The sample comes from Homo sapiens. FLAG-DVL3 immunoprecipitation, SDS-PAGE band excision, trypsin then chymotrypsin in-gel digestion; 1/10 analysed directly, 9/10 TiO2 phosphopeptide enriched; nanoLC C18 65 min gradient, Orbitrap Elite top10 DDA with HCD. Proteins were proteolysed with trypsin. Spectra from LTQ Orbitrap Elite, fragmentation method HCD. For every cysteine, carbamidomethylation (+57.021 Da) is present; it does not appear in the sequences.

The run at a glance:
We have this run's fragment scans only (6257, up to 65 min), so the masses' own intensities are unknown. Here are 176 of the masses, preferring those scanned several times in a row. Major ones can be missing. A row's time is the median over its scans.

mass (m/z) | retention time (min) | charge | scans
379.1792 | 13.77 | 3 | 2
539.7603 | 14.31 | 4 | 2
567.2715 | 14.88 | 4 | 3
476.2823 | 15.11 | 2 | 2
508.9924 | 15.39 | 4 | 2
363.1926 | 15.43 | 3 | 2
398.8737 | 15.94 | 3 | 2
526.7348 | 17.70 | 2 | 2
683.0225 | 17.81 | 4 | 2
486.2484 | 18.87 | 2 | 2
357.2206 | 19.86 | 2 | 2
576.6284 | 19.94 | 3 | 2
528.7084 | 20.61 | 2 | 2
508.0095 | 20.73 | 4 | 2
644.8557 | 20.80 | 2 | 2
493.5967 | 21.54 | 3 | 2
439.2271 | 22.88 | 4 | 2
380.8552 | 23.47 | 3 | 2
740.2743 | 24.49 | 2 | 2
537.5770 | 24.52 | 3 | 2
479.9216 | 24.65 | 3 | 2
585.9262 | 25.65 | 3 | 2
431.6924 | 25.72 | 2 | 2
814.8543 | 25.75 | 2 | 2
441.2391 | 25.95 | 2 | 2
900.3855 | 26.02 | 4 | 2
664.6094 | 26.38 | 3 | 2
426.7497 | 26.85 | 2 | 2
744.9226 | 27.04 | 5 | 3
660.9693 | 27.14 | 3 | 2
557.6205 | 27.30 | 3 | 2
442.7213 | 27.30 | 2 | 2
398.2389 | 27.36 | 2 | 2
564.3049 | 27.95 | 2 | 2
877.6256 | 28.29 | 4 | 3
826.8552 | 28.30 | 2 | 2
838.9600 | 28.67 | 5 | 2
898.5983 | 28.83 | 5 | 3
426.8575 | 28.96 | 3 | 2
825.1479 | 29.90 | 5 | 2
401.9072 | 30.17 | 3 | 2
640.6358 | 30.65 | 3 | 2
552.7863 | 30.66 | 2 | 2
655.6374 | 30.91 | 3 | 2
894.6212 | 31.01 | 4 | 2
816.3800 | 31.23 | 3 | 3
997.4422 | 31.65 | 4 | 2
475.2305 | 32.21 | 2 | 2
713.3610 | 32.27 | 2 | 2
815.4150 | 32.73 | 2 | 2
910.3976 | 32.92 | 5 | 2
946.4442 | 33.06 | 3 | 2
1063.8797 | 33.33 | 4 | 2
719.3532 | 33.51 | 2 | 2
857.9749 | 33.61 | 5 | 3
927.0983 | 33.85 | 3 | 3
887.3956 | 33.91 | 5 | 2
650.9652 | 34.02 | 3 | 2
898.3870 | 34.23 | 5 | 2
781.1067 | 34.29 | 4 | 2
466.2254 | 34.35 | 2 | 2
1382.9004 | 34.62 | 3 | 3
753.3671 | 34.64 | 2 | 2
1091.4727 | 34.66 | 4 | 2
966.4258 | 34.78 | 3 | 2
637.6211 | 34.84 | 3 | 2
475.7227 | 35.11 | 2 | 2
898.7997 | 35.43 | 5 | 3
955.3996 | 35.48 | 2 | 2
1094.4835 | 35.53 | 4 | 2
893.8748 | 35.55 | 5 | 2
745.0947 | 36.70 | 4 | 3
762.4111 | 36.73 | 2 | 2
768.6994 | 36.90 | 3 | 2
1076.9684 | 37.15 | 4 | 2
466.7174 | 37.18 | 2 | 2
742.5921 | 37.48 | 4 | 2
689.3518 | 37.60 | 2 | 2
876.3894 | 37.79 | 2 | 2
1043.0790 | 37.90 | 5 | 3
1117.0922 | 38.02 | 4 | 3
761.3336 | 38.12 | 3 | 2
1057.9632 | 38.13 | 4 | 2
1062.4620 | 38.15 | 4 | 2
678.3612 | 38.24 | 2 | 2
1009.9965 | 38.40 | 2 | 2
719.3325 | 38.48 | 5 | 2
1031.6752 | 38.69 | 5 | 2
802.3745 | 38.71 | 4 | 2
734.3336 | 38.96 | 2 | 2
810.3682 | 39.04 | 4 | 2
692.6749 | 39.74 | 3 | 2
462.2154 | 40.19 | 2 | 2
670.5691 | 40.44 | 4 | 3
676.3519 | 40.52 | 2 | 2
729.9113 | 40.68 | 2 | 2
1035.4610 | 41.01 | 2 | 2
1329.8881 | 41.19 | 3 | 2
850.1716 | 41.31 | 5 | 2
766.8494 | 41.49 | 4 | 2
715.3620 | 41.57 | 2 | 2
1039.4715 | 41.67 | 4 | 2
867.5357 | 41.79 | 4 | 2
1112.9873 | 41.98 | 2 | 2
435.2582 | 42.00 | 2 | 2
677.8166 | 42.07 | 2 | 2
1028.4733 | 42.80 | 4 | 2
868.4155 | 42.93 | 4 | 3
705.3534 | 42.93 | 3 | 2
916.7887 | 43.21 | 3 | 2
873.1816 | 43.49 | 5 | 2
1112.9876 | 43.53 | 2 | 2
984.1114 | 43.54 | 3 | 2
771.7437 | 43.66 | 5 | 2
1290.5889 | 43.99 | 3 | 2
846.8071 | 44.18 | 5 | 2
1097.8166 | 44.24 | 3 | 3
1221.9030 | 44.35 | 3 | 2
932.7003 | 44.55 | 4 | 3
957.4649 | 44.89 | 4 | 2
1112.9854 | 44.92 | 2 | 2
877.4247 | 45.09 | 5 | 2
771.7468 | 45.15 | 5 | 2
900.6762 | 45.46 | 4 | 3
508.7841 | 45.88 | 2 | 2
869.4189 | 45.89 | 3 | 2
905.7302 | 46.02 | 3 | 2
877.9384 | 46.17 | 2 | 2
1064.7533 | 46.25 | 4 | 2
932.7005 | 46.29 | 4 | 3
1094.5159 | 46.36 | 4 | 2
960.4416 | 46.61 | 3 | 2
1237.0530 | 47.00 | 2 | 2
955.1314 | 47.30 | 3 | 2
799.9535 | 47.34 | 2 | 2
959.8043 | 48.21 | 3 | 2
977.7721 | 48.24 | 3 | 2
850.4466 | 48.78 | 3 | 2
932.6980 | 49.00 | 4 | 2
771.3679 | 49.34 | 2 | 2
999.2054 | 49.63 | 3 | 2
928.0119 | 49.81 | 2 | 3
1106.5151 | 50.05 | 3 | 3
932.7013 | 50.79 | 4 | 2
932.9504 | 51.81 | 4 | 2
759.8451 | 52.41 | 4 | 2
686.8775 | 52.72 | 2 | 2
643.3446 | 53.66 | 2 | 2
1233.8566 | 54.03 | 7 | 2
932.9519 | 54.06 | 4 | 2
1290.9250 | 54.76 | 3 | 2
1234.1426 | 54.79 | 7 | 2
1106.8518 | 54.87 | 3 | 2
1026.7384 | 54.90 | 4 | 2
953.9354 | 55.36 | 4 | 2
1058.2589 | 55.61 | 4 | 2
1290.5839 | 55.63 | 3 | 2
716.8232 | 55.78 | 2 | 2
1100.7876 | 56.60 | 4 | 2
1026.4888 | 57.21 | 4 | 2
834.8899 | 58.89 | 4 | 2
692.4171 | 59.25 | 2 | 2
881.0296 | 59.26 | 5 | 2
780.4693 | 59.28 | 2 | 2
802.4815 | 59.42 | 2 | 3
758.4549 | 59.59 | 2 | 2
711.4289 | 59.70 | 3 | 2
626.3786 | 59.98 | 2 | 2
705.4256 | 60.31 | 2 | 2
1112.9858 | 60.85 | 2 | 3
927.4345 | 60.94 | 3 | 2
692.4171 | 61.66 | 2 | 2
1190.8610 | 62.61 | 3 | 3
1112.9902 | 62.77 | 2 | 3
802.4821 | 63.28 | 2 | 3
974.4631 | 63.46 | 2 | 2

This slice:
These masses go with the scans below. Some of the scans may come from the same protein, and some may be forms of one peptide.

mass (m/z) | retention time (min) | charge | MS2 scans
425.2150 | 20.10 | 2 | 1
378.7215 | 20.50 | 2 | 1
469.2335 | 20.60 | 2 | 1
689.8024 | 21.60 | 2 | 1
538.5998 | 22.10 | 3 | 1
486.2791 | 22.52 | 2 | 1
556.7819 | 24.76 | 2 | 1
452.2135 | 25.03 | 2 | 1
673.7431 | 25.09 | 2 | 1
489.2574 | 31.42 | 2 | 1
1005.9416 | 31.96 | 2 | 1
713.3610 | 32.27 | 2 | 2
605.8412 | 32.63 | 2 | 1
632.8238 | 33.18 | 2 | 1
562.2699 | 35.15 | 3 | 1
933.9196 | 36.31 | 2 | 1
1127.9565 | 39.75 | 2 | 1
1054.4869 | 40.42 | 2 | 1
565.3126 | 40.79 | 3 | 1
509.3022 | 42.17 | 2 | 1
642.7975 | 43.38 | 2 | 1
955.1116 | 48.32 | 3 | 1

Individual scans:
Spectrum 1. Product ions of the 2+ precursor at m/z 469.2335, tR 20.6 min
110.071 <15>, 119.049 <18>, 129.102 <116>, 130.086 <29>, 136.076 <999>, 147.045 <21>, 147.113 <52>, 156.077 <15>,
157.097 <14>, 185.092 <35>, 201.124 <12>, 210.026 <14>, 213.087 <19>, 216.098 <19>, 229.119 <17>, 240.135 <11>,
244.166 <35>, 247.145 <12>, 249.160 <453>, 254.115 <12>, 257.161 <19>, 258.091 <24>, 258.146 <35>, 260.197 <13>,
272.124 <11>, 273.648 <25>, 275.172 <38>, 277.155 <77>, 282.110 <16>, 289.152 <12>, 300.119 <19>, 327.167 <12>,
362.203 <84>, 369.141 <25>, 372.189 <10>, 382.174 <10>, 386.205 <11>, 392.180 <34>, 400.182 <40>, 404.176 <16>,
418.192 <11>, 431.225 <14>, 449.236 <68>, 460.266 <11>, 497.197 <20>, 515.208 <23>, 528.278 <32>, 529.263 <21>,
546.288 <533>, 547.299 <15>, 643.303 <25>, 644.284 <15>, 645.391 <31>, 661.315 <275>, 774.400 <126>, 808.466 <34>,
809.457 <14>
What it could be:
1) YLDPSSQK (prob. 0.99)
Interpreted peaks:
| m/z | ion |
|---|---|
| 136.076 | Imm-Y |
| 546.288 | y5 |
| 249.160 | a2 |
| 661.315 | y6 |
| 774.400 | y7 |
| 129.102 | y1-H2O |
| 362.203 | y3 |
| 277.155 | b2 |
| 449.236 | y4 |
| 147.113 | y1 |
| 400.182 | int PSSQ |
| 275.172 | y2 |
| 185.092 | int PS |
| 258.146 | y2-NH3 |
| 392.180 | b3 |
| 528.278 | y5-H2O |
| 130.086 | y1-NH3 |
| 273.648 | y5²⁺ |
| 643.303 | y6-H2O |
| 529.263 | y5-NH3 |
| 300.119 | int DPS |
| 213.087 | int DP |
| 216.098 | int SQ |
| 257.161 | y2-H2O |
| 229.119 | int LD |
| 282.110 | int DPS-H2O |
| 644.284 | y6-NH3 |
| 431.225 | y4-H2O |
| 157.097 | int PS-CO |
| 254.115 | int PSS-H2O |
| 201.124 | int LD-CO |
| 272.124 | int PSS |

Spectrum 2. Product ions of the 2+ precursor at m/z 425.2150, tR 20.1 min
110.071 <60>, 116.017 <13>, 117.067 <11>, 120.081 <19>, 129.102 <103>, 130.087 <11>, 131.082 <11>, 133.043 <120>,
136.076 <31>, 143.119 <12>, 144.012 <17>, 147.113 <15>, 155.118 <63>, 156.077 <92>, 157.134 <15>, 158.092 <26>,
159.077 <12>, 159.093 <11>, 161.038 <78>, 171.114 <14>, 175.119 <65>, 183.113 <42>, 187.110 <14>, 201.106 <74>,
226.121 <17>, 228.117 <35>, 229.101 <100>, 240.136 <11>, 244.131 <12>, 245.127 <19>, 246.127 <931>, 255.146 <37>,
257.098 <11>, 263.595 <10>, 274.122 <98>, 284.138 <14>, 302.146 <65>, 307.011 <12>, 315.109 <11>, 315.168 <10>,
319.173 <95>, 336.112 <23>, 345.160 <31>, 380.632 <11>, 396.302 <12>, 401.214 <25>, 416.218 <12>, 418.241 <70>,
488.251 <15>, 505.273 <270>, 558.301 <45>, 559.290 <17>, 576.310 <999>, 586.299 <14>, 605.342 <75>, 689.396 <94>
What it could be:
1) CIASVGSR (prob. 0.99)
Interpreted peaks:
| m/z | ion |
|---|---|
| 576.310 | y6 |
| 246.127 | a2 |
| 505.273 | y5 |
| 133.043 | a1 |
| 274.122 | b2 |
| 319.173 | y3 |
| 689.396 | y7 |
| 418.241 | y4 |
| 175.119 | y1 |
| 302.146 | y3-NH3 |
| 558.301 | y6-H2O |
| 345.160 | b3 |
| 158.092 | y1-NH3 |
| 401.214 | y4-NH3 |
| 245.127 | y2-NH3 |
| 559.290 | y6-NH3 |
| 226.121 | int SVG-H2O |
| 488.251 | y5-NH3 |
| 187.110 | int SV |
| 159.077 | int AS |
| 244.131 | int SVG |
| 131.082 | int AS-CO |
| 315.168 | int ASVG |

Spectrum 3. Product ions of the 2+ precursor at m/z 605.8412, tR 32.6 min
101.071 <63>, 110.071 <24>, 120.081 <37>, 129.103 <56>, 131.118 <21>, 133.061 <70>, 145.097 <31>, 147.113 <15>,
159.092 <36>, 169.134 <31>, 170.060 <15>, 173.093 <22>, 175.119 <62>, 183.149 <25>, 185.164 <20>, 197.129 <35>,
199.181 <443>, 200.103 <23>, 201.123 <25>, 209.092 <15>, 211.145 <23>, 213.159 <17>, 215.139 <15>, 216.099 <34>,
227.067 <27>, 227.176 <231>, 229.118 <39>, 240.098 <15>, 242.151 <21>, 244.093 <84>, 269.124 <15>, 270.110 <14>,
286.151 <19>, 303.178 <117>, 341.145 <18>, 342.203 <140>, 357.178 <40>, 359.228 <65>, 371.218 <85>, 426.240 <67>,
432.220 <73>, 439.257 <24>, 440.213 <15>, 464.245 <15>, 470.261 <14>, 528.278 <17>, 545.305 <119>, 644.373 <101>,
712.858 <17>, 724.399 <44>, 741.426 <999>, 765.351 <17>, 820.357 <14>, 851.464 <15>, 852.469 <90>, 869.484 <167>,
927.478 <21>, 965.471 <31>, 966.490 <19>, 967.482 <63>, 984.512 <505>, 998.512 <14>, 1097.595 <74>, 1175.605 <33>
What it could be:
1) LLDQPVLEQR (prob. 0.99)
Interpreted peaks:
| m/z | ion |
|---|---|
| 741.426 | y6 |
| 984.512 | y8 |
| 199.181 | a2 |
| 227.176 | b2 |
| 869.484 | y7 |
| 342.203 | b3 |
| 545.305 | y4 |
| 303.178 | y2 |
| 644.373 | y5 |
| 371.218 | y6²⁺ |
| 244.093 | int DQ |
| 1097.595 | y9 |
| 432.220 | y3 |
| 426.240 | y7-H2O²⁺ |
| 101.071 | Imm-Q |
| 967.482 | y8-NH3 |
| 175.119 | y1 |
| 724.399 | y6-NH3 |
| 357.178 | int LDQ |
| 229.118 | int LD |
| 197.129 | int PV |
| 216.099 | int DQ-CO |
| 169.134 | int PV-CO |
| 201.123 | int LD-CO |
| 439.257 | int PVLE |
| 185.164 | int VL-CO |
| 286.151 | y2-NH3 |
| 341.145 | int DQP |
| 213.159 | int VL |
| 528.278 | y4-NH3 |
| 440.213 | int DQPV |
| 470.261 | b4 |

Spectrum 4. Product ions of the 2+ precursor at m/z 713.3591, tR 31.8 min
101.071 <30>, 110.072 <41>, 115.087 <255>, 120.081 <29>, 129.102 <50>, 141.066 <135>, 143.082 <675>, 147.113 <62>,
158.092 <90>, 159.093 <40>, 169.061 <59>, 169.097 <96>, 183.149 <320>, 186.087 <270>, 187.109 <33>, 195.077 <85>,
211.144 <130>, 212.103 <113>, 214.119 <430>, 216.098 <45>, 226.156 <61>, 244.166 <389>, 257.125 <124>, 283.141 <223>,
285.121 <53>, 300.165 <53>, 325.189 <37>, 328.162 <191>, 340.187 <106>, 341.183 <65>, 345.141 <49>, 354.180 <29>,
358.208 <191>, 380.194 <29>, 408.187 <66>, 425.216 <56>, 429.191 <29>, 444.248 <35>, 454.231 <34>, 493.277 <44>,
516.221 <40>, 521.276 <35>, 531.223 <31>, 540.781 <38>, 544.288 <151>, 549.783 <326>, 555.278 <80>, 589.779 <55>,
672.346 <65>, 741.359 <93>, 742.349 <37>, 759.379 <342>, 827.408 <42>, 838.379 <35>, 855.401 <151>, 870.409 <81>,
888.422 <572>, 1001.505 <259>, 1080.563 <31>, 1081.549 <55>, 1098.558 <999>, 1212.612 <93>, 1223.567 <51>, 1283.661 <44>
What it could be:
1) AAANPIESQWNPK (prob. 0.99)
Interpreted peaks:
| m/z | ion |
|---|---|
| 1098.558 | y9 |
| 143.082 | b2 |
| 888.422 | y7 |
| 214.119 | b3 |
| 244.166 | y2 |
| 759.379 | y6 |
| 549.783 | y9²⁺ |
| 183.149 | int PI-CO |
| 186.087 | int AN |
| 1001.505 | y8 |
| 115.087 | a2 |
| 283.141 | int ANP |
| 358.208 | y3 |
| 328.162 | b4 |
| 544.288 | y4 |
| 211.144 | int PI |
| 257.125 | int AAN |
| 212.103 | int NP |
| 340.187 | int PIE |
| 1212.612 | y10 |
| 741.359 | int PIESQW |
| 158.092 | int AN-CO |
| 870.409 | y7-H2O |
| 555.278 | int PIESQ |
| 408.187 | b5-NH3 |
| 341.183 | y3-NH3 |
| 672.346 | y5 |
| 147.113 | y1 |
| 226.156 | y2-H2O |
| 425.216 | b5 |
| 300.165 | a4 |
| 129.102 | y1-H2O |
| 345.141 | int ESQ |
| 216.098 | int SQ |
| 516.221 | int SQWN |
| 159.093 | Imm-W |
| 540.781 | y9-H2O²⁺ |
| 742.349 | y6-NH3 |
| 325.189 | int NPI |
| 521.276 | b6-NH3 |
| 454.231 | int NPIE |
| 531.223 | int ESQW |
| 101.071 | Imm-Q |
| 380.194 | y6²⁺ |
| 429.191 | int QWN |
| 354.180 | int AANP |

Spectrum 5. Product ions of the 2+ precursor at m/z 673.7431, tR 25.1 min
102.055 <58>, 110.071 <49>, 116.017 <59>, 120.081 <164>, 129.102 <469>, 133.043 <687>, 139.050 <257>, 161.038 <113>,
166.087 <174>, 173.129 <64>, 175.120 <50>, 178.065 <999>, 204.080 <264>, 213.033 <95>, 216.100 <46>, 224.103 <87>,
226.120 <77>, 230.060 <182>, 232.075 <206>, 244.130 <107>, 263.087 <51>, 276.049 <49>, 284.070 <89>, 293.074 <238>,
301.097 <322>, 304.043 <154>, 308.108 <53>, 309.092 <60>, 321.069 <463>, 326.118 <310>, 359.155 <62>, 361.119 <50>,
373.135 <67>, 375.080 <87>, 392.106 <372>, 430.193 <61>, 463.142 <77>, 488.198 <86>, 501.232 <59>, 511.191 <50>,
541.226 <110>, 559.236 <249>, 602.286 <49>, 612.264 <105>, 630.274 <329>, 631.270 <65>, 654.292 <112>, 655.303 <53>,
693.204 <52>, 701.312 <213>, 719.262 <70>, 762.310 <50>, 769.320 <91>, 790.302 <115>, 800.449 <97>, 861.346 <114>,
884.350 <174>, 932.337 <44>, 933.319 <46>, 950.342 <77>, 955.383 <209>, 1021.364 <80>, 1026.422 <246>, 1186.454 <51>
What it could be:
1) CCAADDKEACF (prob. 0.99)
Interpreted peaks:
| m/z | ion |
|---|---|
| 133.043 | a1 |
| 321.069 | b2 |
| 392.106 | b3 |
| 326.118 | y2 |
| 1026.422 | y9 |
| 293.074 | a2 |
| 955.383 | y8 |
| 884.350 | y7 |
| 166.087 | y1 |
| 120.081 | Imm-F |
| 654.292 | y5 |
| 769.320 | y6 |
| 488.198 | int DDKE |
| 1021.364 | b9 |
| 950.342 | b8 |
| 463.142 | b4 |
| 373.135 | int AADD |
| 359.155 | int DDK |
| 430.193 | int ADDK |
| 102.055 | Imm-E |
| 308.108 | y2-H2O |
| 693.204 | b6 |
| 1186.454 | y10 |
| 361.119 | int EAC |
| 511.191 | b9²⁺ |

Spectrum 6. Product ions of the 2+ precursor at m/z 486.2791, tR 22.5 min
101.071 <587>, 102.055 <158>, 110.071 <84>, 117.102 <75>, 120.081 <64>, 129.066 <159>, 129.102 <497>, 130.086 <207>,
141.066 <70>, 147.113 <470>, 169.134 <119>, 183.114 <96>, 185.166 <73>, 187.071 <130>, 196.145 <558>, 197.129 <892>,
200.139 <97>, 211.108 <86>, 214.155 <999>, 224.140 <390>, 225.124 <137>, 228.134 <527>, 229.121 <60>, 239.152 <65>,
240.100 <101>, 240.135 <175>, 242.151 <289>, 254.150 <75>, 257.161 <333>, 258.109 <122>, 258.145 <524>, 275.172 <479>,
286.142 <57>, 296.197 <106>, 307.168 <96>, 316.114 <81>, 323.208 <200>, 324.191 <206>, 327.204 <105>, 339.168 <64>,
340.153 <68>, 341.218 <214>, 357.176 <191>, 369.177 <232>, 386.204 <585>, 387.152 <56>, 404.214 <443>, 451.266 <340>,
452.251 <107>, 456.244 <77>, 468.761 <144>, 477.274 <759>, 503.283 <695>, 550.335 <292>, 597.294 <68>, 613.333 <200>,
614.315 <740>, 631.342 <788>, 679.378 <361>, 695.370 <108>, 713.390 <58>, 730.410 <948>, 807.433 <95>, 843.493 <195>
What it could be:
1) QLVQVEQK (prob. 0.99)
Interpreted peaks:
| m/z | ion |
|---|---|
| 214.155 | a2 |
| 730.410 | y6 |
| 631.342 | y5 |
| 477.274 | p-H2O²⁺ |
| 614.315 | y5-NH3 |
| 503.283 | y4 |
| 101.071 | a1 |
| 386.204 | y3-H2O |
| 228.134 | int VQ |
| 258.145 | y2-NH3 |
| 129.102 | y1-H2O |
| 275.172 | y2 |
| 147.113 | y1 |
| 404.214 | y3 |
| 224.140 | b2-H2O |
| 679.378 | b6-H2O |
| 451.266 | b4-H2O |
| 257.161 | y2-H2O |
| 550.335 | b5-H2O |
| 242.151 | b2 |
| 341.218 | b3 |
| 130.086 | y1-NH3 |
| 324.191 | b3-NH3 |
| 613.333 | y5-H2O |
| 323.208 | b3-H2O |
| 843.493 | y7 |
| 357.176 | int QVE |
| 102.055 | Imm-E |
| 225.124 | b2-NH3 |
| 258.109 | int EQ |
| 452.251 | b4-NH3 |
| 327.204 | int VQV |
| 240.100 | int EQ-H2O |
| 200.139 | int VQ-CO |
| 307.168 | y5-H2O²⁺ |
| 807.433 | b7-H2O |
| 211.108 | int VE-H2O |
| 456.244 | int VQVE |
| 339.168 | int QVE-H2O |
| 229.121 | int VE |
| 713.390 | y6-NH3 |

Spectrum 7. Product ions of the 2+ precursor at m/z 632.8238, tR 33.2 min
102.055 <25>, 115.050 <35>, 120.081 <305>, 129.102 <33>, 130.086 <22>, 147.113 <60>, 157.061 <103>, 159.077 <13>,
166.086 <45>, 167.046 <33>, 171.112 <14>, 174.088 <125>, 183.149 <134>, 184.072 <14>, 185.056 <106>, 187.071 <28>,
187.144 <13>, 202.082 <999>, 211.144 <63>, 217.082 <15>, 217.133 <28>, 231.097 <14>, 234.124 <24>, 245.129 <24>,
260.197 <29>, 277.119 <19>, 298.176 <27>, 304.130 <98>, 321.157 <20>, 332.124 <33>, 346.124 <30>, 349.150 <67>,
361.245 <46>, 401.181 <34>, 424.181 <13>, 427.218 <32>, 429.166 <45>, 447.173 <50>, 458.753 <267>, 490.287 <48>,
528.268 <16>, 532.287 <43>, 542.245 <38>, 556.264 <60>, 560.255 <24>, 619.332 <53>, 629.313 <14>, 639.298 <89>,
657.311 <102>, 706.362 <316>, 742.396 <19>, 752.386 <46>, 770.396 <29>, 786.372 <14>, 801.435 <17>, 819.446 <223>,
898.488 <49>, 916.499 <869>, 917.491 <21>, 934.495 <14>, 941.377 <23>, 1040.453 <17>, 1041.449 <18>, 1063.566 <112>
What it could be:
1) SNFPISEETIK (prob. 0.99)
Interpreted peaks:
| m/z | ion |
|---|---|
| 202.082 | b2 |
| 916.499 | y8 |
| 706.362 | y6 |
| 120.081 | Imm-F |
| 458.753 | y8²⁺ |
| 819.446 | y7 |
| 183.149 | int PI-CO |
| 174.088 | a2 |
| 1063.566 | y9 |
| 185.056 | b2-NH3 |
| 657.311 | int PISEET |
| 349.150 | b3 |
| 211.144 | int PI |
| 556.264 | int PISEE |
| 147.113 | y1 |
| 619.332 | y5 |
| 447.173 | int SEET |
| 898.488 | y8-H2O |
| 490.287 | y4 |
| 361.245 | y3 |
| 532.287 | y9²⁺ |
| 129.102 | y1-H2O |
| 332.124 | b3-NH3 |
| 427.218 | int PISE |
| 346.124 | int SEE |
| 260.197 | y2 |
| 217.133 | int FP-CO |
| 298.176 | int PIS |
| 102.055 | Imm-E |
| 245.129 | int FP |
| 130.086 | y1-NH3 |
| 321.157 | a3 |
| 801.435 | y7-H2O |
| 217.082 | int SE |
| 184.072 | b2-H2O |
| 231.097 | int ET |

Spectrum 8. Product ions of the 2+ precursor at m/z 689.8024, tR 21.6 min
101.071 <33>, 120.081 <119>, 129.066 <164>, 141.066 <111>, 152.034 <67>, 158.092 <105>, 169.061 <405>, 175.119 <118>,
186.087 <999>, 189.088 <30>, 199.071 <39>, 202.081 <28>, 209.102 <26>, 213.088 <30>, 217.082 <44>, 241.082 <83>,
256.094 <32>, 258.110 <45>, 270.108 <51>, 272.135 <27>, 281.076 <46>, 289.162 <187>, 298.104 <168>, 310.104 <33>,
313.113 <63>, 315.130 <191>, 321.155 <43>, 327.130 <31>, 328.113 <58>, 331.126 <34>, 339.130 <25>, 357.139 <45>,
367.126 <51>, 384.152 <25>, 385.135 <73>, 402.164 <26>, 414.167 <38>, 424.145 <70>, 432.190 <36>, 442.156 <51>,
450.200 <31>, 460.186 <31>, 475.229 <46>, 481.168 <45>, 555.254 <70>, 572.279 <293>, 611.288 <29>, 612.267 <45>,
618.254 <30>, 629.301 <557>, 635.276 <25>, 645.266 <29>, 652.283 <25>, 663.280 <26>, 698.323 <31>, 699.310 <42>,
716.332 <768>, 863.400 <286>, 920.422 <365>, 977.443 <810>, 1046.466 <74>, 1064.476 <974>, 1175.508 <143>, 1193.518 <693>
What it could be:
1) GQESGGFSGPGENR (prob. 0.99)
Interpreted peaks:
| m/z | ion |
|---|---|
| 186.087 | b2 |
| 1064.476 | y11 |
| 977.443 | y10 |
| 716.332 | y7 |
| 1193.518 | y12 |
| 629.301 | y6 |
| 169.061 | b2-NH3 |
| 920.422 | y9 |
| 572.279 | y5 |
| 863.400 | y8 |
| 315.130 | b3 |
| 289.162 | y2 |
| 298.104 | b3-NH3 |
| 1175.508 | y12-H2O |
| 120.081 | Imm-F |
| 175.119 | y1 |
| 158.092 | a2 |
| 1046.466 | y11-H2O |
| 385.135 | b4-NH3 |
| 555.254 | y5-NH3 |
| 442.156 | b5-NH3 |
| 475.229 | y4 |
| 258.110 | int QE |
| 217.082 | int ES |
| 699.310 | y7-NH3 |
| 199.071 | int ES-H2O |
| 331.126 | int ESGG |
| 101.071 | Imm-Q |
| 698.323 | y7-H2O |
| 189.088 | int ES-CO |
| 611.288 | y6-H2O |
| 645.266 | b7-H2O |
| 202.081 | int SGG |
| 272.135 | y2-NH3 |
| 663.280 | b7 |
| 402.164 | b4 |
| 384.152 | b4-H2O |
| 635.276 | a7 |
| 652.283 | y13-H2O²⁺ |

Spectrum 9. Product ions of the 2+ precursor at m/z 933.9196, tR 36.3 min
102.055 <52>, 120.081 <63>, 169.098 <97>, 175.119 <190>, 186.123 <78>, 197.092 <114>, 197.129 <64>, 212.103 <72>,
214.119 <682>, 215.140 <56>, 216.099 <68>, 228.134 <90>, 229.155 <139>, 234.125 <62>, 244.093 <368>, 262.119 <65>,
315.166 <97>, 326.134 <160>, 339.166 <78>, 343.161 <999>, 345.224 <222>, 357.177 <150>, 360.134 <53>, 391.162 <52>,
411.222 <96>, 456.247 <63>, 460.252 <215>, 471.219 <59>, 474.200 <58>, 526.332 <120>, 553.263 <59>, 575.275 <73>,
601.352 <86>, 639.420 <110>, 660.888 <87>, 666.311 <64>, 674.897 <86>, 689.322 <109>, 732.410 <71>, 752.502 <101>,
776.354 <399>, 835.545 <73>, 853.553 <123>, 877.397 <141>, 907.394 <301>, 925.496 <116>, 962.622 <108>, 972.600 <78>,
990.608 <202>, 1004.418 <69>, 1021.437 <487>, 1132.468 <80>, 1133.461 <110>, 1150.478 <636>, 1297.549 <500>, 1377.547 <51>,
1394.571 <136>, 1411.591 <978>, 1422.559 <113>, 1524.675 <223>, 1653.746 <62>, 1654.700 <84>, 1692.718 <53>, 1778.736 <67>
What it could be:
1) VNEINFENMSNDDAVR (prob. 0.99)
Interpreted peaks:
| m/z | ion |
|---|---|
| 343.161 | b3 |
| 1411.591 | y12 |
| 214.119 | b2 |
| 1150.478 | y10 |
| 1297.549 | y11 |
| 1021.437 | y9 |
| 776.354 | y7 |
| 244.093 | int NE |
| 907.394 | y8 |
| 1524.675 | y13 |
| 345.224 | y3 |
| 460.252 | y4 |
| 175.119 | y1 |
| 326.134 | b3-NH3 |
| 357.177 | int NEI |
| 1394.571 | y12-NH3 |
| 197.092 | b2-NH3 |
| 1133.461 | y10-NH3 |
| 689.322 | y6 |
| 315.166 | a3 |
| 228.134 | int IN |
| 1132.468 | y10-H2O |
| 339.166 | int NEI-H2O |
| 186.123 | a2 |
| 575.275 | y5 |
| 1004.418 | y9-NH3 |
| 216.099 | int NE-CO |
| 262.119 | int NF |
| 456.247 | b4 |
| 120.081 | Imm-F |
| 234.125 | int NF-CO |
| 471.219 | int NEIN |
| 553.263 | b5-NH3 |
| 1692.718 | b15 |
| 102.055 | Imm-E |
| 391.162 | int NFE |

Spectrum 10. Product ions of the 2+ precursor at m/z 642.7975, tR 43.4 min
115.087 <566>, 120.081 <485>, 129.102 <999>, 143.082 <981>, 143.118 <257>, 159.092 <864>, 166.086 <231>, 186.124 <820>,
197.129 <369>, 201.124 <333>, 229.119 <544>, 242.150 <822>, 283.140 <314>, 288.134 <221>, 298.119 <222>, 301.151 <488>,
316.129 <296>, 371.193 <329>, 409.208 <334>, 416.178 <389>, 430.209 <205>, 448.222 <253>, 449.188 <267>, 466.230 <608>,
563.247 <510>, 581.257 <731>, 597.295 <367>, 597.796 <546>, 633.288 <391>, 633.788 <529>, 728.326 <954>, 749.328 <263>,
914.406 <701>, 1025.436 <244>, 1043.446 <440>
What it could be:
1) AAVEWFDGKDF (prob. 0.99)
Interpreted peaks:
| m/z | ion |
|---|---|
| 143.082 | b2 |
| 728.326 | y6 |
| 159.092 | Imm-W |
| 242.150 | b3 |
| 186.124 | int GK |
| 581.257 | y5 |
| 914.406 | y7 |
| 466.230 | y4 |
| 115.087 | a2 |
| 229.119 | int VE |
| 633.788 | p-H2O²⁺ |
| 563.247 | y5-H2O |
| 301.151 | int DGK |
| 120.081 | Imm-F |
| 1043.446 | y8 |
| 416.178 | int DGKD |
| 409.208 | y3 |
| 201.124 | int VE-CO |
| 371.193 | b4 |
| 316.129 | int EW |
| 449.188 | y7-NH3²⁺ |
| 448.222 | y4-H2O |
| 1025.436 | y8-H2O |
| 166.086 | y1 |
| 298.119 | int EW-H2O |
| 288.134 | int EW-CO |

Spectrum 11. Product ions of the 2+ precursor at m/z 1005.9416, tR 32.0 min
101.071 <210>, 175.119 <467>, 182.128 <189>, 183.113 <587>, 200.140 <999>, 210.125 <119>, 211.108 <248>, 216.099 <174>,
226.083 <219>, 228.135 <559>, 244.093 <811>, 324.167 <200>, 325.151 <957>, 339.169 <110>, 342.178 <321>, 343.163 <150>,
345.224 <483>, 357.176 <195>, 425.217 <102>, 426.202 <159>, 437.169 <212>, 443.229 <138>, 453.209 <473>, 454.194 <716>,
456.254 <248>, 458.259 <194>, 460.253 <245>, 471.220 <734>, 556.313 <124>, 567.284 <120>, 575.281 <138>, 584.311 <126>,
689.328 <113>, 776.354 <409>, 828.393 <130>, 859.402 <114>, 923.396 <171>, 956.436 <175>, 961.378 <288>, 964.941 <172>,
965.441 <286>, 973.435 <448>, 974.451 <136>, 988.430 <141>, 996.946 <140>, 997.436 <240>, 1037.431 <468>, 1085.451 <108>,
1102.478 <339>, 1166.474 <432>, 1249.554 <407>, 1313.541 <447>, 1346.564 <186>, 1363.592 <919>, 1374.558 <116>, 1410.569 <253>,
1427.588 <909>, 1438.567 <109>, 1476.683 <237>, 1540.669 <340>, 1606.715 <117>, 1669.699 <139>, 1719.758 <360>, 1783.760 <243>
Against scan 9, the neutral mass is about 144.04 Da heavier. Recurring here: that scan's y1, y3, y4, y5, y6 and y7.
What it could be:
1) QVNEINFENM[+15.9949]SNDDAVR (prob. 0.99)
Interpreted peaks:
| m/z | ion |
|---|---|
| 200.140 | a2 |
| 325.151 | b3-NH3 |
| 1363.592 | y12-CH4SO |
| 1427.588 | y12 |
| 244.093 | int NE |
| 471.220 | b4 |
| 454.194 | b4-NH3 |
| 228.135 | b2 |
| 345.224 | y3 |
| 453.209 | b4-H2O |
| 1037.431 | y9 |
| 175.119 | y1 |
| 973.435 | y9-CH4SO |
| 1313.541 | y11 |
| 1166.474 | y10 |
| 776.354 | y7 |
| 1719.758 | y15-CH4SO |
| 1540.669 | y13 |
| 1102.478 | y10-CH4SO |
| 342.178 | b3 |
| 1410.569 | y12-NH3 |
| 211.108 | b2-NH3 |
| 460.253 | y4 |
| 1783.760 | y15 |
| 997.436 | p-NH3²⁺ |
| 226.083 | int NE-H2O |
| 101.071 | a1 |
| 324.167 | b3-H2O |
| 357.176 | int NEI |
| 216.099 | int NE-CO |
| 923.396 | y8 |
| 343.163 | int VNE |
| 996.946 | p-H2O²⁺ |
| 1669.699 | y14 |
| 575.281 | y5 |
| 443.229 | y4-NH3 |
| 974.451 | b8 |
| 828.393 | b7-NH3 |
| 584.311 | b5 |
| 556.313 | a5 |
| 567.284 | b5-NH3 |
| 210.125 | b2-H2O |
| 689.328 | y6 |
| 339.169 | int NEI-H2O |

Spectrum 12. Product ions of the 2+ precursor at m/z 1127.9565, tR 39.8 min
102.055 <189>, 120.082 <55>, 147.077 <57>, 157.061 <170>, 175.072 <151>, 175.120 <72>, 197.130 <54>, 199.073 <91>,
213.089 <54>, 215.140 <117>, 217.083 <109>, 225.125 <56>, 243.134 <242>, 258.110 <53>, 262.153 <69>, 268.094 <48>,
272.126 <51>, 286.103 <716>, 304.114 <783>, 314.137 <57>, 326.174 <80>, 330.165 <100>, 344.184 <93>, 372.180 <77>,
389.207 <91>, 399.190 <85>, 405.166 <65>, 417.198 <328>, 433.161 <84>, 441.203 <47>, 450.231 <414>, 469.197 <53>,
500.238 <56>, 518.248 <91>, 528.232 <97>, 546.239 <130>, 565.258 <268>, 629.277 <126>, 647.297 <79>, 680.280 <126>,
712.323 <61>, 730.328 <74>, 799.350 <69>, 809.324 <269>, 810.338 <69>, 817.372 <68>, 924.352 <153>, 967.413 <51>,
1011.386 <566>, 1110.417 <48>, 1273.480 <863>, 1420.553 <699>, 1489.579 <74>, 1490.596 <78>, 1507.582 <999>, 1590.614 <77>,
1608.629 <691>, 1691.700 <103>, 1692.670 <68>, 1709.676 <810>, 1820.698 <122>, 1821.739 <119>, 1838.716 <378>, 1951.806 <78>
What it could be:
1) SSELETTSFFDSDEDDSTSR (prob. 0.99)
Interpreted peaks:
| m/z | ion |
|---|---|
| 1507.582 | y13 |
| 1273.480 | y11 |
| 1709.676 | y15 |
| 304.114 | b3 |
| 286.103 | b3-H2O |
| 1420.553 | y12 |
| 1608.629 | y14 |
| 1011.386 | y9 |
| 450.231 | y4 |
| 1838.716 | y16 |
| 417.198 | b4 |
| 809.324 | y7 |
| 565.258 | y5 |
| 243.134 | int EL |
| 102.055 | Imm-E |
| 157.061 | b2-H2O |
| 924.352 | y8 |
| 175.072 | b2 |
| 546.239 | b5 |
| 629.277 | b6-H2O |
| 680.280 | y6 |
| 1820.698 | y16-H2O |
| 215.140 | int EL-CO |
| 217.083 | int SE |
| 330.165 | int SEL |
| 528.232 | b5-H2O |
| 344.184 | int LET |
| 518.248 | a5 |
| 199.073 | int SE-H2O |
| 399.190 | b4-H2O |
| 1951.806 | y17 |
| 1590.614 | y14-H2O |
| 1489.579 | y13-H2O |
| 730.328 | b7-H2O |
| 175.120 | y1 |
| 262.153 | y2 |
| 147.077 | a2 |
| 225.125 | int EL-H2O |
| 120.082 | Imm-F |

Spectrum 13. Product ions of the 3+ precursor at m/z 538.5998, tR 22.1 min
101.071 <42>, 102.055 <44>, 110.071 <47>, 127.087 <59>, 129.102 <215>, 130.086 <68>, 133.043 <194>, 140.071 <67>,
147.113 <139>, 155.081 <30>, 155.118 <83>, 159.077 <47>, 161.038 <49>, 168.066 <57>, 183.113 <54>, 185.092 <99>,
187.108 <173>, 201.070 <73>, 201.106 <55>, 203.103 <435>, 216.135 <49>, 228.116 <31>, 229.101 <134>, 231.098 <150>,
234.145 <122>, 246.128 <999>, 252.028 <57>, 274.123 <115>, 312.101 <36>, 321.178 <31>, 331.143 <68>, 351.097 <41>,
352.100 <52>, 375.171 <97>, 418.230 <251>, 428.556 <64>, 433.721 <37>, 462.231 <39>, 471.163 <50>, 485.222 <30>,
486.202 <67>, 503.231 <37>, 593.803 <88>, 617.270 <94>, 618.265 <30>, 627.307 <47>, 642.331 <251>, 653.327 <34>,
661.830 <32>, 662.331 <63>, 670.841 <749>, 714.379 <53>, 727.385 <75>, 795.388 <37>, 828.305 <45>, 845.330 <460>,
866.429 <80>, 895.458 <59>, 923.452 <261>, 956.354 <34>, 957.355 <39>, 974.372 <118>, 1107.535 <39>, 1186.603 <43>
What it could be:
1) CLGPGCVRPAQPSSK (prob. 0.99)
Interpreted peaks:
| m/z | ion |
|---|---|
| 246.128 | a2 |
| 670.841 | y13²⁺ |
| 642.331 | y12²⁺ |
| 418.230 | y4 |
| 129.102 | y1-H2O |
| 133.043 | a1 |
| 147.113 | y1 |
| 234.145 | y2 |
| 274.123 | b2 |
| 185.092 | int PS |
| 593.803 | y11²⁺ |
| 727.385 | y14²⁺ |
| 331.143 | b3 |
| 130.086 | y1-NH3 |
| 428.556 | y12³⁺ |
| 662.331 | y13-NH3²⁺ |
| 127.087 | int GP-CO |
| 201.106 | y4-NH3²⁺ |
| 714.379 | y7 |
| 216.135 | y2-H2O |
| 1186.603 | y11 |
| 101.071 | Imm-Q |
| 321.178 | y3 |
| 155.081 | int GP |
| 485.222 | b5 |

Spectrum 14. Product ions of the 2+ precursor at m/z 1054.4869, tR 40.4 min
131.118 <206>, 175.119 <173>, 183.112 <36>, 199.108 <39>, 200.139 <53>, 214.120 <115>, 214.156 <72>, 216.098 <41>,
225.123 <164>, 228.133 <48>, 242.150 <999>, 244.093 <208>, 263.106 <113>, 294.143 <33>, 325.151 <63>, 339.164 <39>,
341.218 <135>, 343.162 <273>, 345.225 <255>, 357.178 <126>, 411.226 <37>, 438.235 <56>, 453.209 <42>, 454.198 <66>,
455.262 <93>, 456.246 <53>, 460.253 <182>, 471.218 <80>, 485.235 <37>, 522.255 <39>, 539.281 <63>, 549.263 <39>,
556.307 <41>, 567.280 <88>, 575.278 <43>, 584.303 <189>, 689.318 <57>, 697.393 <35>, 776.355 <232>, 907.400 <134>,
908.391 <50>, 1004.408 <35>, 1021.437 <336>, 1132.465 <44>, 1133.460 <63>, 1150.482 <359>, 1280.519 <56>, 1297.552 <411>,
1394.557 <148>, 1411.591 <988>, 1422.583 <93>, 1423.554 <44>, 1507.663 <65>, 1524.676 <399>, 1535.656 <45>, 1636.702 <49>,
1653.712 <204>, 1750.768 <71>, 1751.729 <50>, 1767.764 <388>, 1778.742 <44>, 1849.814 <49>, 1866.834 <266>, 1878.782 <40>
Relative to scan 9, the neutral mass is about 241.13 Da heavier. Recurring here: that scan's y6, y7, y8, y9, y10, y11, y12 and y13. Moved by the same mass: scan 9's b2 to 455.262 (b4 here), b3 to 584.303 (b5 here), b4 to 697.393 (b6 here).
What it could be:
1) LQVNEINFENMSNDDAVR (prob. 0.99)
Interpreted peaks:
| m/z | ion |
|---|---|
| 242.150 | b2 |
| 1411.591 | y12 |
| 1297.552 | y11 |
| 1524.676 | y13 |
| 1767.764 | y15 |
| 1150.482 | y10 |
| 1021.437 | y9 |
| 343.162 | int VNE |
| 1866.834 | y16 |
| 345.225 | y3 |
| 776.355 | y7 |
| 244.093 | int NE |
| 1653.712 | y14 |
| 584.303 | b5 |
| 460.253 | y4 |
| 175.119 | y1 |
| 225.123 | b2-NH3 |
| 1394.557 | y12-NH3 |
| 341.218 | b3 |
| 907.400 | y8 |
| 357.178 | int NEI |
| 214.120 | int VN |
| 455.262 | b4 |
| 567.280 | b5-NH3 |
| 471.218 | int QVNE |
| 214.156 | a2 |
| 1507.663 | y13-NH3 |
| 1133.460 | y10-NH3 |
| 325.151 | int VNE-H2O |
| 689.318 | y6 |
| 1280.519 | y11-NH3 |
| 438.235 | b4-NH3 |
| 200.139 | int QV-CO |
| 456.246 | int VNEI |
| 1636.702 | y14-NH3 |
| 1849.814 | y16-NH3 |
| 228.133 | int QV |
| 1132.465 | y10-H2O |
| 575.278 | y5 |
| 556.307 | a5 |
| 216.098 | int NE-CO |
| 339.164 | int NEI-H2O |
| 697.393 | b6 |
| 1004.408 | y9-NH3 |

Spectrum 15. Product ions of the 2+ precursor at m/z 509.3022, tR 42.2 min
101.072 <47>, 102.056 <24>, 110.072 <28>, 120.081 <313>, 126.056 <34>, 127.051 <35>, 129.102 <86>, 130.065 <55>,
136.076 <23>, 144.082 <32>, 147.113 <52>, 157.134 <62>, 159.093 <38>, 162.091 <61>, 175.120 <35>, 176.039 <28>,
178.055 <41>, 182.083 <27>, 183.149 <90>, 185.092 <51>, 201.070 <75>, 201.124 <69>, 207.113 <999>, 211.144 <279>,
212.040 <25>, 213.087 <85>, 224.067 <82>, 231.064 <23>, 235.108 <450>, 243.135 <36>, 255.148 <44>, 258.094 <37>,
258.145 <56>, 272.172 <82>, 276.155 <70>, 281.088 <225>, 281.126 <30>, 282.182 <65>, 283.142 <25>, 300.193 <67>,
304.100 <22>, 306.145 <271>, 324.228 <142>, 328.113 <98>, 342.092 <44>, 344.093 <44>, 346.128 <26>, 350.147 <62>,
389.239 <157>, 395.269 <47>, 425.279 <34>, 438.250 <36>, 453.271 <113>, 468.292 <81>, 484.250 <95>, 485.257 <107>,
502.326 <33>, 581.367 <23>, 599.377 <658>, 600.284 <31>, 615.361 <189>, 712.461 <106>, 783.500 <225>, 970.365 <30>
What it could be:
1) SFAIPLIEK (prob. 0.99)
Interpreted peaks:
| m/z | ion |
|---|---|
| 207.113 | a2 |
| 599.377 | y5 |
| 235.108 | b2 |
| 120.081 | Imm-F |
| 211.144 | int IP |
| 306.145 | b3 |
| 783.500 | y7 |
| 389.239 | y3 |
| 324.228 | int IPL |
| 453.271 | int PLIE |
| 712.461 | y6 |
| 183.149 | int IP-CO |
| 129.102 | y1-H2O |
| 276.155 | y2 |
| 300.193 | y5²⁺ |
| 282.182 | int AIP |
| 258.145 | y2-H2O |
| 147.113 | y1 |
| 243.135 | int IE |
| 502.326 | y4 |
| 102.056 | Imm-E |
| 581.367 | y5-H2O |

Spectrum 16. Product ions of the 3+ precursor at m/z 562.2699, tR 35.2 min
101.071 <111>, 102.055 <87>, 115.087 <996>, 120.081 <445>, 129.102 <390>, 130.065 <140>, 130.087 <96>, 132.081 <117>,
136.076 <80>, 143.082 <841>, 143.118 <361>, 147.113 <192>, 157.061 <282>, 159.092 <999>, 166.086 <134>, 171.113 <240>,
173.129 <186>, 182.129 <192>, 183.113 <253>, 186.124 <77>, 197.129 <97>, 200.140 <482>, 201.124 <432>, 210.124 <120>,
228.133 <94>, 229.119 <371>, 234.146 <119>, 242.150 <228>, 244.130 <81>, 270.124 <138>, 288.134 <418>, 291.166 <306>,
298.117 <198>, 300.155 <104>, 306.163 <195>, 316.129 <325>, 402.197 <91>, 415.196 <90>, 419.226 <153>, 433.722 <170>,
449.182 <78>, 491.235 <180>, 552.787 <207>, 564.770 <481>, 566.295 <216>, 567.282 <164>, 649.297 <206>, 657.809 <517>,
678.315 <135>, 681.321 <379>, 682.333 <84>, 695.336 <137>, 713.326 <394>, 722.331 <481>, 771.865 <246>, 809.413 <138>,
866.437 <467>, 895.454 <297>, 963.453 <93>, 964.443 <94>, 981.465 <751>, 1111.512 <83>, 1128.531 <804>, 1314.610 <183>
Against scan 10, this peptide measures about 400.21 Da heavier. The peaks in common include that scan's b2 and b3. Shifted by that mass: scan 10's y1 to 566.295 (y5 here), y3 to 809.413 (y7 here), y4 to 866.437 (y8 here), y5 to 981.465 (y9 here), y6 to 1128.531 (y10 here).
What it could be:
1) AAVEWFDGKDFQGSK (prob. 0.99)
Interpreted peaks:
| m/z | ion |
|---|---|
| 159.092 | Imm-W |
| 115.087 | a2 |
| 143.082 | b2 |
| 1128.531 | y10 |
| 981.465 | y9 |
| 657.809 | y11²⁺ |
| 564.770 | y10²⁺ |
| 722.331 | y12²⁺ |
| 866.437 | y8 |
| 120.081 | Imm-F |
| 201.124 | int VE-CO |
| 288.134 | int EW-CO |
| 713.326 | y12-H2O²⁺ |
| 129.102 | y1-H2O |
| 681.321 | y6 |
| 229.119 | int VE |
| 143.118 | int AV-CO |
| 316.129 | int EW |
| 291.166 | y3 |
| 771.865 | y13²⁺ |
| 171.113 | int AV |
| 242.150 | b3 |
| 566.295 | y5 |
| 649.297 | y11-NH3²⁺ |
| 298.117 | int EW-H2O |
| 147.113 | y1 |
| 1314.610 | y11 |
| 491.235 | y9²⁺ |
| 433.722 | y8²⁺ |
| 419.226 | y4 |
| 809.413 | y7 |
| 234.146 | y2 |
| 101.071 | Imm-Q |
| 300.155 | int AVE |
| 130.087 | y1-NH3 |
| 964.443 | y9-NH3 |
| 963.453 | y9-H2O |
| 402.197 | y4-NH3 |
| 415.196 | int VEW |
| 102.055 | Imm-E |
| 1111.512 | y10-NH3 |
| 244.130 | int KD |
| 449.182 | int WFD |
| 186.124 | int GK |

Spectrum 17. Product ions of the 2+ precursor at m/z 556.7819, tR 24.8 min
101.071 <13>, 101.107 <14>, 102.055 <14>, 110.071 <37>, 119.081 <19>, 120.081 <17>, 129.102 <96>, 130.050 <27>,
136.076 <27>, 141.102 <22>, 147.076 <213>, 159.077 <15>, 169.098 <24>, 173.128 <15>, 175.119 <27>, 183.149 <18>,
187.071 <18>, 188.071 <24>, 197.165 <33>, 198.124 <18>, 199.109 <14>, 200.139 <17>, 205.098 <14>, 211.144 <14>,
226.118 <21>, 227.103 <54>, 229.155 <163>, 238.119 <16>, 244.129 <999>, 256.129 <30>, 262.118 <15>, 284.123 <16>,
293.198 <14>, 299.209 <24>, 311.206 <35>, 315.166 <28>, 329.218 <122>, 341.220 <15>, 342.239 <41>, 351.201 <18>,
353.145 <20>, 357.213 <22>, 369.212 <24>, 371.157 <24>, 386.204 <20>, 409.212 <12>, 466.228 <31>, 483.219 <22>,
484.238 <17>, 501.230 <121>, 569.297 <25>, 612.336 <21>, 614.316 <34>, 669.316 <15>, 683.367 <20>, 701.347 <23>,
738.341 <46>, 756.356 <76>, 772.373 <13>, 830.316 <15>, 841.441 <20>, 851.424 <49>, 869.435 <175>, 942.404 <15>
What it could be:
1) ADAKDPASLPQ (prob. 0.98)
Interpreted peaks:
| m/z | ion |
|---|---|
| 244.129 | y2 |
| 147.076 | y1 |
| 869.435 | b9 |
| 501.230 | b5 |
| 756.356 | b8 |
| 227.103 | y2-NH3 |
| 851.424 | b9-H2O |
| 738.341 | b8-H2O |
| 256.129 | int PAS |
| 315.166 | int DAK |
| 130.050 | y1-NH3 |
| 169.098 | int PA |
| 371.157 | int DPAS |
| 369.212 | int PASL |
| 141.102 | int PA-CO |
| 483.219 | b5-H2O |
| 357.213 | y3 |
| 612.336 | y6 |
| 226.118 | y2-H2O |
| 841.441 | a9 |
| 386.204 | b4 |
| 187.071 | b2 |
| 183.149 | int LP-CO |
| 200.139 | int AK |
| 238.119 | int PAS-H2O |
| 284.123 | int DPA |
| 669.316 | b7 |
| 159.077 | a2 |
| 101.107 | Imm-K |
| 211.144 | int LP |
| 101.071 | Imm-Q |

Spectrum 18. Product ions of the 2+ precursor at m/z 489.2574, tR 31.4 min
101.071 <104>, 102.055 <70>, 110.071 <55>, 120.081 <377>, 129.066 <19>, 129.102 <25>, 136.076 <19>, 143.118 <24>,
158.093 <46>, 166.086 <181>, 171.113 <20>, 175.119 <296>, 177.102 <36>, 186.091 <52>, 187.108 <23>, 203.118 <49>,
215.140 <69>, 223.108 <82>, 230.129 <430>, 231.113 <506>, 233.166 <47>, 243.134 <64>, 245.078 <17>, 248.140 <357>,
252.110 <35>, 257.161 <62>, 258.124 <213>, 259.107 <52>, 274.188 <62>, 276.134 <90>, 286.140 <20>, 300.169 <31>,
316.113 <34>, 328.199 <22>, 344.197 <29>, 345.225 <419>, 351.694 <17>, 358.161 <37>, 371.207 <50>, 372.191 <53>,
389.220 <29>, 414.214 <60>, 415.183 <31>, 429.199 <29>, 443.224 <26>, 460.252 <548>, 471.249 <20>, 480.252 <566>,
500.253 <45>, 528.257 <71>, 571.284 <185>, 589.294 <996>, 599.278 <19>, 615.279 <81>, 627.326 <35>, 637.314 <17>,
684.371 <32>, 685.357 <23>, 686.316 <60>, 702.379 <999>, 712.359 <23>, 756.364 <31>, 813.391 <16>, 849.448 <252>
What it could be:
1) QFLEDAVR (prob. 0.99)
Interpreted peaks:
| m/z | ion |
|---|---|
| 702.379 | y6 |
| 589.294 | y5 |
| 480.252 | p-H2O²⁺ |
| 460.252 | y4 |
| 345.225 | y3 |
| 120.081 | Imm-F |
| 248.140 | a2 |
| 175.119 | y1 |
| 849.448 | y7 |
| 258.124 | b2-H2O |
| 571.284 | y5-H2O |
| 101.071 | a1 |
| 276.134 | b2 |
| 615.279 | b5-H2O |
| 102.055 | Imm-E |
| 215.140 | int LE-CO |
| 243.134 | int LE |
| 257.161 | y2-NH3 |
| 274.188 | y2 |
| 686.316 | b6-H2O |
| 372.191 | b3-NH3 |
| 259.107 | b2-NH3 |
| 371.207 | b3-H2O |
| 158.093 | y1-NH3 |
| 500.253 | b4-H2O |
| 358.161 | int LED |
| 316.113 | int EDA |
| 684.371 | y6-H2O |
| 415.183 | int EDAV |
| 389.220 | b3 |
| 429.199 | int LEDA |
| 443.224 | y4-NH3 |
| 143.118 | int AV-CO |
| 685.357 | y6-NH3 |
| 328.199 | y3-NH3 |
| 171.113 | int AV |
| 286.140 | int DAV |
| 351.694 | y6²⁺ |
| 245.078 | int ED |

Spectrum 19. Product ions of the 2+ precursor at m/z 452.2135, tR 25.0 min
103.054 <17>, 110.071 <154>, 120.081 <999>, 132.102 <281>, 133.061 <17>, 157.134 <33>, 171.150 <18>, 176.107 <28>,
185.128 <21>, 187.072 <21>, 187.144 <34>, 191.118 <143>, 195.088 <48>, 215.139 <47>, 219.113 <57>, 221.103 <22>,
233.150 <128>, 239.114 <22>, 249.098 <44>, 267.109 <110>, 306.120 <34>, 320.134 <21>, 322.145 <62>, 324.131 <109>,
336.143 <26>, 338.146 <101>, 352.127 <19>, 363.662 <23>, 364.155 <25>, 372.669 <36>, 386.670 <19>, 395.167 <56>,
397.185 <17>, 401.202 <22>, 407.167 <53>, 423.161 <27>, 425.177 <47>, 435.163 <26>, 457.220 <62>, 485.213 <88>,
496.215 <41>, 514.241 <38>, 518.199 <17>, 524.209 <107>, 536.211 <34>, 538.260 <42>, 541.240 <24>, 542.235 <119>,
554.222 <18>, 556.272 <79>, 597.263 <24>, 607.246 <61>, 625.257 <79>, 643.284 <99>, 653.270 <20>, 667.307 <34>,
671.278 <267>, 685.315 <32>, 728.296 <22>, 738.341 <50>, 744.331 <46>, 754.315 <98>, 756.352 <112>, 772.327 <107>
What it could be:
1) FAEHGETL (prob. 0.99)
Interpreted peaks:
| m/z | ion |
|---|---|
| 120.081 | Imm-F |
| 132.102 | y1 |
| 671.278 | b6 |
| 110.071 | Imm-H |
| 191.118 | a2 |
| 233.150 | y2 |
| 542.235 | b5 |
| 756.352 | y7 |
| 267.109 | int EH |
| 324.131 | int EHG |
| 772.327 | b7 |
| 338.146 | int AEH |
| 643.284 | a6 |
| 754.315 | b7-H2O |
| 485.213 | b4 |
| 556.272 | y5 |
| 457.220 | a4 |
| 219.113 | b2 |
| 395.167 | int AEHG |
| 738.341 | y7-H2O |
| 195.088 | int HG |
| 425.177 | int HGET |
| 215.139 | y2-H2O |
| 744.331 | a7 |
| 249.098 | int EH-H2O |
| 538.260 | y5-H2O |
| 514.241 | a5 |
| 306.120 | int EHG-H2O |
| 667.307 | y6-H2O |
| 685.315 | y6 |
| 336.143 | b6²⁺ |
| 401.202 | y4-H2O |
| 239.114 | int EH-CO |
| 320.134 | int AEH-H2O |
| 187.072 | int GE |
| 653.270 | b6-H2O |
| 386.670 | b7²⁺ |

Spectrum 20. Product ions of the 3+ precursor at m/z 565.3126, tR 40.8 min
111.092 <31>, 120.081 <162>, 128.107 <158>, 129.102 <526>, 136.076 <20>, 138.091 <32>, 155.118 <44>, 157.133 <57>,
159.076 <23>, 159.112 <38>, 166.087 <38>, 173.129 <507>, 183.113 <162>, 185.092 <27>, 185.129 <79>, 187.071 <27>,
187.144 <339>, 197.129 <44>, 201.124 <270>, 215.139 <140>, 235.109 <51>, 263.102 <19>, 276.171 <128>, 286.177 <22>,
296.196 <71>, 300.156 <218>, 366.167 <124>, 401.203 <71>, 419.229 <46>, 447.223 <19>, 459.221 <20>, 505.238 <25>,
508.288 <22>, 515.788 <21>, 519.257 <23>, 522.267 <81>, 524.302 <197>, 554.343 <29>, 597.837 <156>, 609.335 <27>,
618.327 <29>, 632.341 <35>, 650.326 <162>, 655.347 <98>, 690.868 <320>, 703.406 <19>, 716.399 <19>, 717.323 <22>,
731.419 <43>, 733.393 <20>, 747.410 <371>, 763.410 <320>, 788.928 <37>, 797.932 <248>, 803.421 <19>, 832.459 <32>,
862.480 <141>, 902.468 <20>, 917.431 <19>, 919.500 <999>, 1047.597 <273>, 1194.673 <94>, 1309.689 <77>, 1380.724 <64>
What it could be:
1) VTLADFKGVLQRPSY (prob. 0.99)
Interpreted peaks:
| m/z | ion |
|---|---|
| 919.500 | y8 |
| 173.129 | a2 |
| 747.410 | y13²⁺ |
| 187.144 | int TL-CO |
| 690.868 | y12²⁺ |
| 763.410 | y6 |
| 1047.597 | y9 |
| 201.124 | b2 |
| 797.932 | y14²⁺ |
| 300.156 | int LAD |
| 524.302 | y9²⁺ |
| 183.113 | b2-H2O |
| 650.326 | y5 |
| 120.081 | Imm-F |
| 597.837 | y10²⁺ |
| 862.480 | y7 |
| 215.139 | int TL |
| 276.171 | int FK |
| 366.167 | y3 |
| 655.347 | y11²⁺ |
| 1194.673 | y10 |
| 522.267 | y4 |
| 185.129 | int LA |
| 1309.689 | y11 |
| 401.203 | int TLAD |
| 296.196 | b3-H2O |
| 1380.724 | y12 |
| 157.133 | int LA-CO |
| 235.109 | int DF-CO |
| 197.129 | int TL-H2O |
| 788.928 | y14-H2O²⁺ |
| 832.459 | b8 |
| 187.071 | int AD |
| 185.092 | int PS |
| 505.238 | y4-NH3 |
| 159.076 | int AD-CO |
| 286.177 | int TLA |
| 515.788 | y9-NH3²⁺ |
| 136.076 | Imm-Y |
| 902.468 | y8-NH3 |
| 263.102 | int DF |
| 447.223 | int LADF |

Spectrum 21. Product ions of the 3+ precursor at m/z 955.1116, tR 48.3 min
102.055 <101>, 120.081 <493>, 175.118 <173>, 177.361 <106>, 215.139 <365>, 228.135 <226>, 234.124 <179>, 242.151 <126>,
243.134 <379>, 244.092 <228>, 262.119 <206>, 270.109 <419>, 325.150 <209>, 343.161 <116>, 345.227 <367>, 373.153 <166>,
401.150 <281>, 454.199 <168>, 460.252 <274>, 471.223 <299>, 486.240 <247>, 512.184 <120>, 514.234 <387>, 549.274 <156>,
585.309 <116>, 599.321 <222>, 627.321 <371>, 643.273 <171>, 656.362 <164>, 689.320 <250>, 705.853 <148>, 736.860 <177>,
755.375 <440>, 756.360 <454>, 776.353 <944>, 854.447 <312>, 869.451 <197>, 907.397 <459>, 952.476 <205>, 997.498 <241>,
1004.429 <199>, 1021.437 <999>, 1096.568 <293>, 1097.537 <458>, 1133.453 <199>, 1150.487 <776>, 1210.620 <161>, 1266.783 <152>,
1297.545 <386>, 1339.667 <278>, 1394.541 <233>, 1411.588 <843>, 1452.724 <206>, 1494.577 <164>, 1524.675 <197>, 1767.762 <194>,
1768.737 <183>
Compared with scan 14, this peptide measures about 755.35 Da heavier. Recurring here: that scan's y7, y8, y9, y10, y11, y12, y13 and y15. Moved by the same mass: that scan's b2 to 997.498 (b9 here), b3 to 1096.568 (b10 here), b4 to 1210.620 (b11 here), b5 to 1339.667 (b12 here), b6 to 1452.724 (b13 here).
What it could be:
1) IEPGDMLLQVNEINFENMSNDDAVR (prob. 0.99)
Interpreted peaks:
| m/z | ion |
|---|---|
| 1021.437 | y9 |
| 776.353 | y7 |
| 1411.588 | y12 |
| 1150.487 | y10 |
| 120.081 | Imm-F |
| 907.397 | y8 |
| 756.360 | b7 |
| 270.109 | int PGD |
| 514.234 | int PGDML |
| 1297.545 | y11 |
| 243.134 | b2 |
| 627.321 | int PGDMLL |
| 345.227 | y3 |
| 215.139 | a2 |
| 471.223 | int QVNE |
| 1096.568 | b10 |
| 401.150 | int PGDM |
| 1339.667 | b12 |
| 460.252 | y4 |
| 689.320 | y6 |
| 997.498 | b9 |
| 1394.541 | y12-NH3 |
| 244.092 | int NE |
| 228.135 | int QV |
| 325.150 | int VNE-H2O |
| 262.119 | int NF |
| 1452.724 | b13 |
| 1133.453 | y10-NH3 |
| 1524.675 | y13 |
| 869.451 | b8 |
| 1767.762 | y15 |
| 234.124 | int NF-CO |
| 175.118 | y1 |
| 643.273 | b6 |
| 454.199 | y8²⁺ |
| 1210.620 | b11 |
| 242.151 | int LQ |
| 343.161 | int VNE |
| 102.055 | Imm-E |

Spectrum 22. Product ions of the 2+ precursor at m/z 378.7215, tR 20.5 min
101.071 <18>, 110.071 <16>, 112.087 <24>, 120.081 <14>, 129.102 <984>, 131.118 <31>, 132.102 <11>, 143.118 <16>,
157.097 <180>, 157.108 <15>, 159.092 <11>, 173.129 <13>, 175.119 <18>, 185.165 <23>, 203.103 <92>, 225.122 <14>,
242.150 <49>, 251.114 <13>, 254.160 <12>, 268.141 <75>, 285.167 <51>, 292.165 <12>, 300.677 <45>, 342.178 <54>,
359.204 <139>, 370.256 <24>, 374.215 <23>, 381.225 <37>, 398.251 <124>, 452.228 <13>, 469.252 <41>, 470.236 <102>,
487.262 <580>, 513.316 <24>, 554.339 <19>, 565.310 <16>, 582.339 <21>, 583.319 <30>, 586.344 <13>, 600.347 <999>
What it could be:
1) GVLQRPS (prob. 0.95)
Interpreted peaks:
| m/z | ion |
|---|---|
| 600.347 | y5 |
| 129.102 | a2 |
| 487.262 | y4 |
| 157.097 | b2 |
| 359.204 | y3 |
| 398.251 | int LQR |
| 470.236 | y4-NH3 |
| 203.103 | y2 |
| 342.178 | y3-NH3 |
| 285.167 | int QR |
| 242.150 | int LQ |
| 300.677 | y5²⁺ |
| 469.252 | y4-H2O |
| 583.319 | y5-NH3 |
| 112.087 | Imm-R-NH3 |
| 582.339 | y5-H2O |
| 554.339 | b5 |
| 101.071 | Imm-Q |
| 292.165 | y5-NH3²⁺ |
| 254.160 | int RP |

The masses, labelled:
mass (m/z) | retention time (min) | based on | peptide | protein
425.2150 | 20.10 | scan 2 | CIASVGSR | AP2A2
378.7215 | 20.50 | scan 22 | GVLQRPS | DVL3
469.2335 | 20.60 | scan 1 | YLDPSSQK | NAA15
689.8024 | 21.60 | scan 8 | GQESGGFSGPGENR | EWSR1
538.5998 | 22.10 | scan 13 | CLGPGCVRPAQPSSK | CXXC1
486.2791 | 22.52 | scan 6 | QLVQVEQK | DDX21
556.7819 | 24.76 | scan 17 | ADAKDPASLPQ | CXXC1
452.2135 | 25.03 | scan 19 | FAEHGETL | NAA15 (or a close relative)
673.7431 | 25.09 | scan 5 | CCAADDKEACF | ALB of Bos taurus, a contaminant
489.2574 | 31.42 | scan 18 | QFLEDAVR | TRIM28
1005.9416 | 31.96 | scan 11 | QVNEINFENM[+15.9949]SNDDAVR | DVL3
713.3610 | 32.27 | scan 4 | AAANPIESQWNPK | MCM4
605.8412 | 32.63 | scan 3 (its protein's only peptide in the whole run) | LLDQPVLEQR | LAS1L (rests on one peptide)
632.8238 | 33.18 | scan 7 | SNFPISEETIK | DDX21 (or a close relative)
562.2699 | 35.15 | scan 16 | AAVEWFDGKDFQGSK | EWSR1
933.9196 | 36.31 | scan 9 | VNEINFENMSNDDAVR | DVL3
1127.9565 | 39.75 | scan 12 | SSELETTSFFDSDEDDSTSR | DVL3
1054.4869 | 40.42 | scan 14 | LQVNEINFENMSNDDAVR | DVL3
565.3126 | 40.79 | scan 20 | VTLADFKGVLQRPSY | DVL3
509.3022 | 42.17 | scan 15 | SFAIPLIEK | DDX21
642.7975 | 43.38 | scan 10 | AAVEWFDGKDF | EWSR1
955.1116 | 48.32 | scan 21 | IEPGDMLLQVNEINFENMSNDDAVR | DVL3

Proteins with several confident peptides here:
- Scans 1 and 19: 2 peptides of N-alpha-acetyltransferase 15, NatA auxiliary subunit (NAA15, Q9BXJ9). These scans cover residues 42-49 and 774-781 of its 866 residues. 1 of the peptides could also come from a close relative.
- Scans 6, 7 and 15: 3 peptides of Nucleolar RNA helicase 2 (DDX21, Q9NR30). These scans cover residues 189-199, 239-247 and 548-555 of its 783 residues. 1 of the peptides could also come from a close relative.
- Scans 8, 10 and 16: 3 peptides of RNA-binding protein EWS (EWSR1, Q01844). These scans cover residues 279-292 and 425-439 of its 656 residues.
- Scans 9, 11, 12, 14, 20, 21 and 22: 7 peptides of Segment polarity protein dishevelled homolog DVL-3 (DVL3, Q92997). These scans cover residues 28-42, 181-200 and 293-317 of its 716 residues.
- Scans 13 and 17: 2 peptides of CXXC-type zinc finger protein 1 (CXXC1, Q9P0U4). These scans cover residues 364-389 of its 656 residues.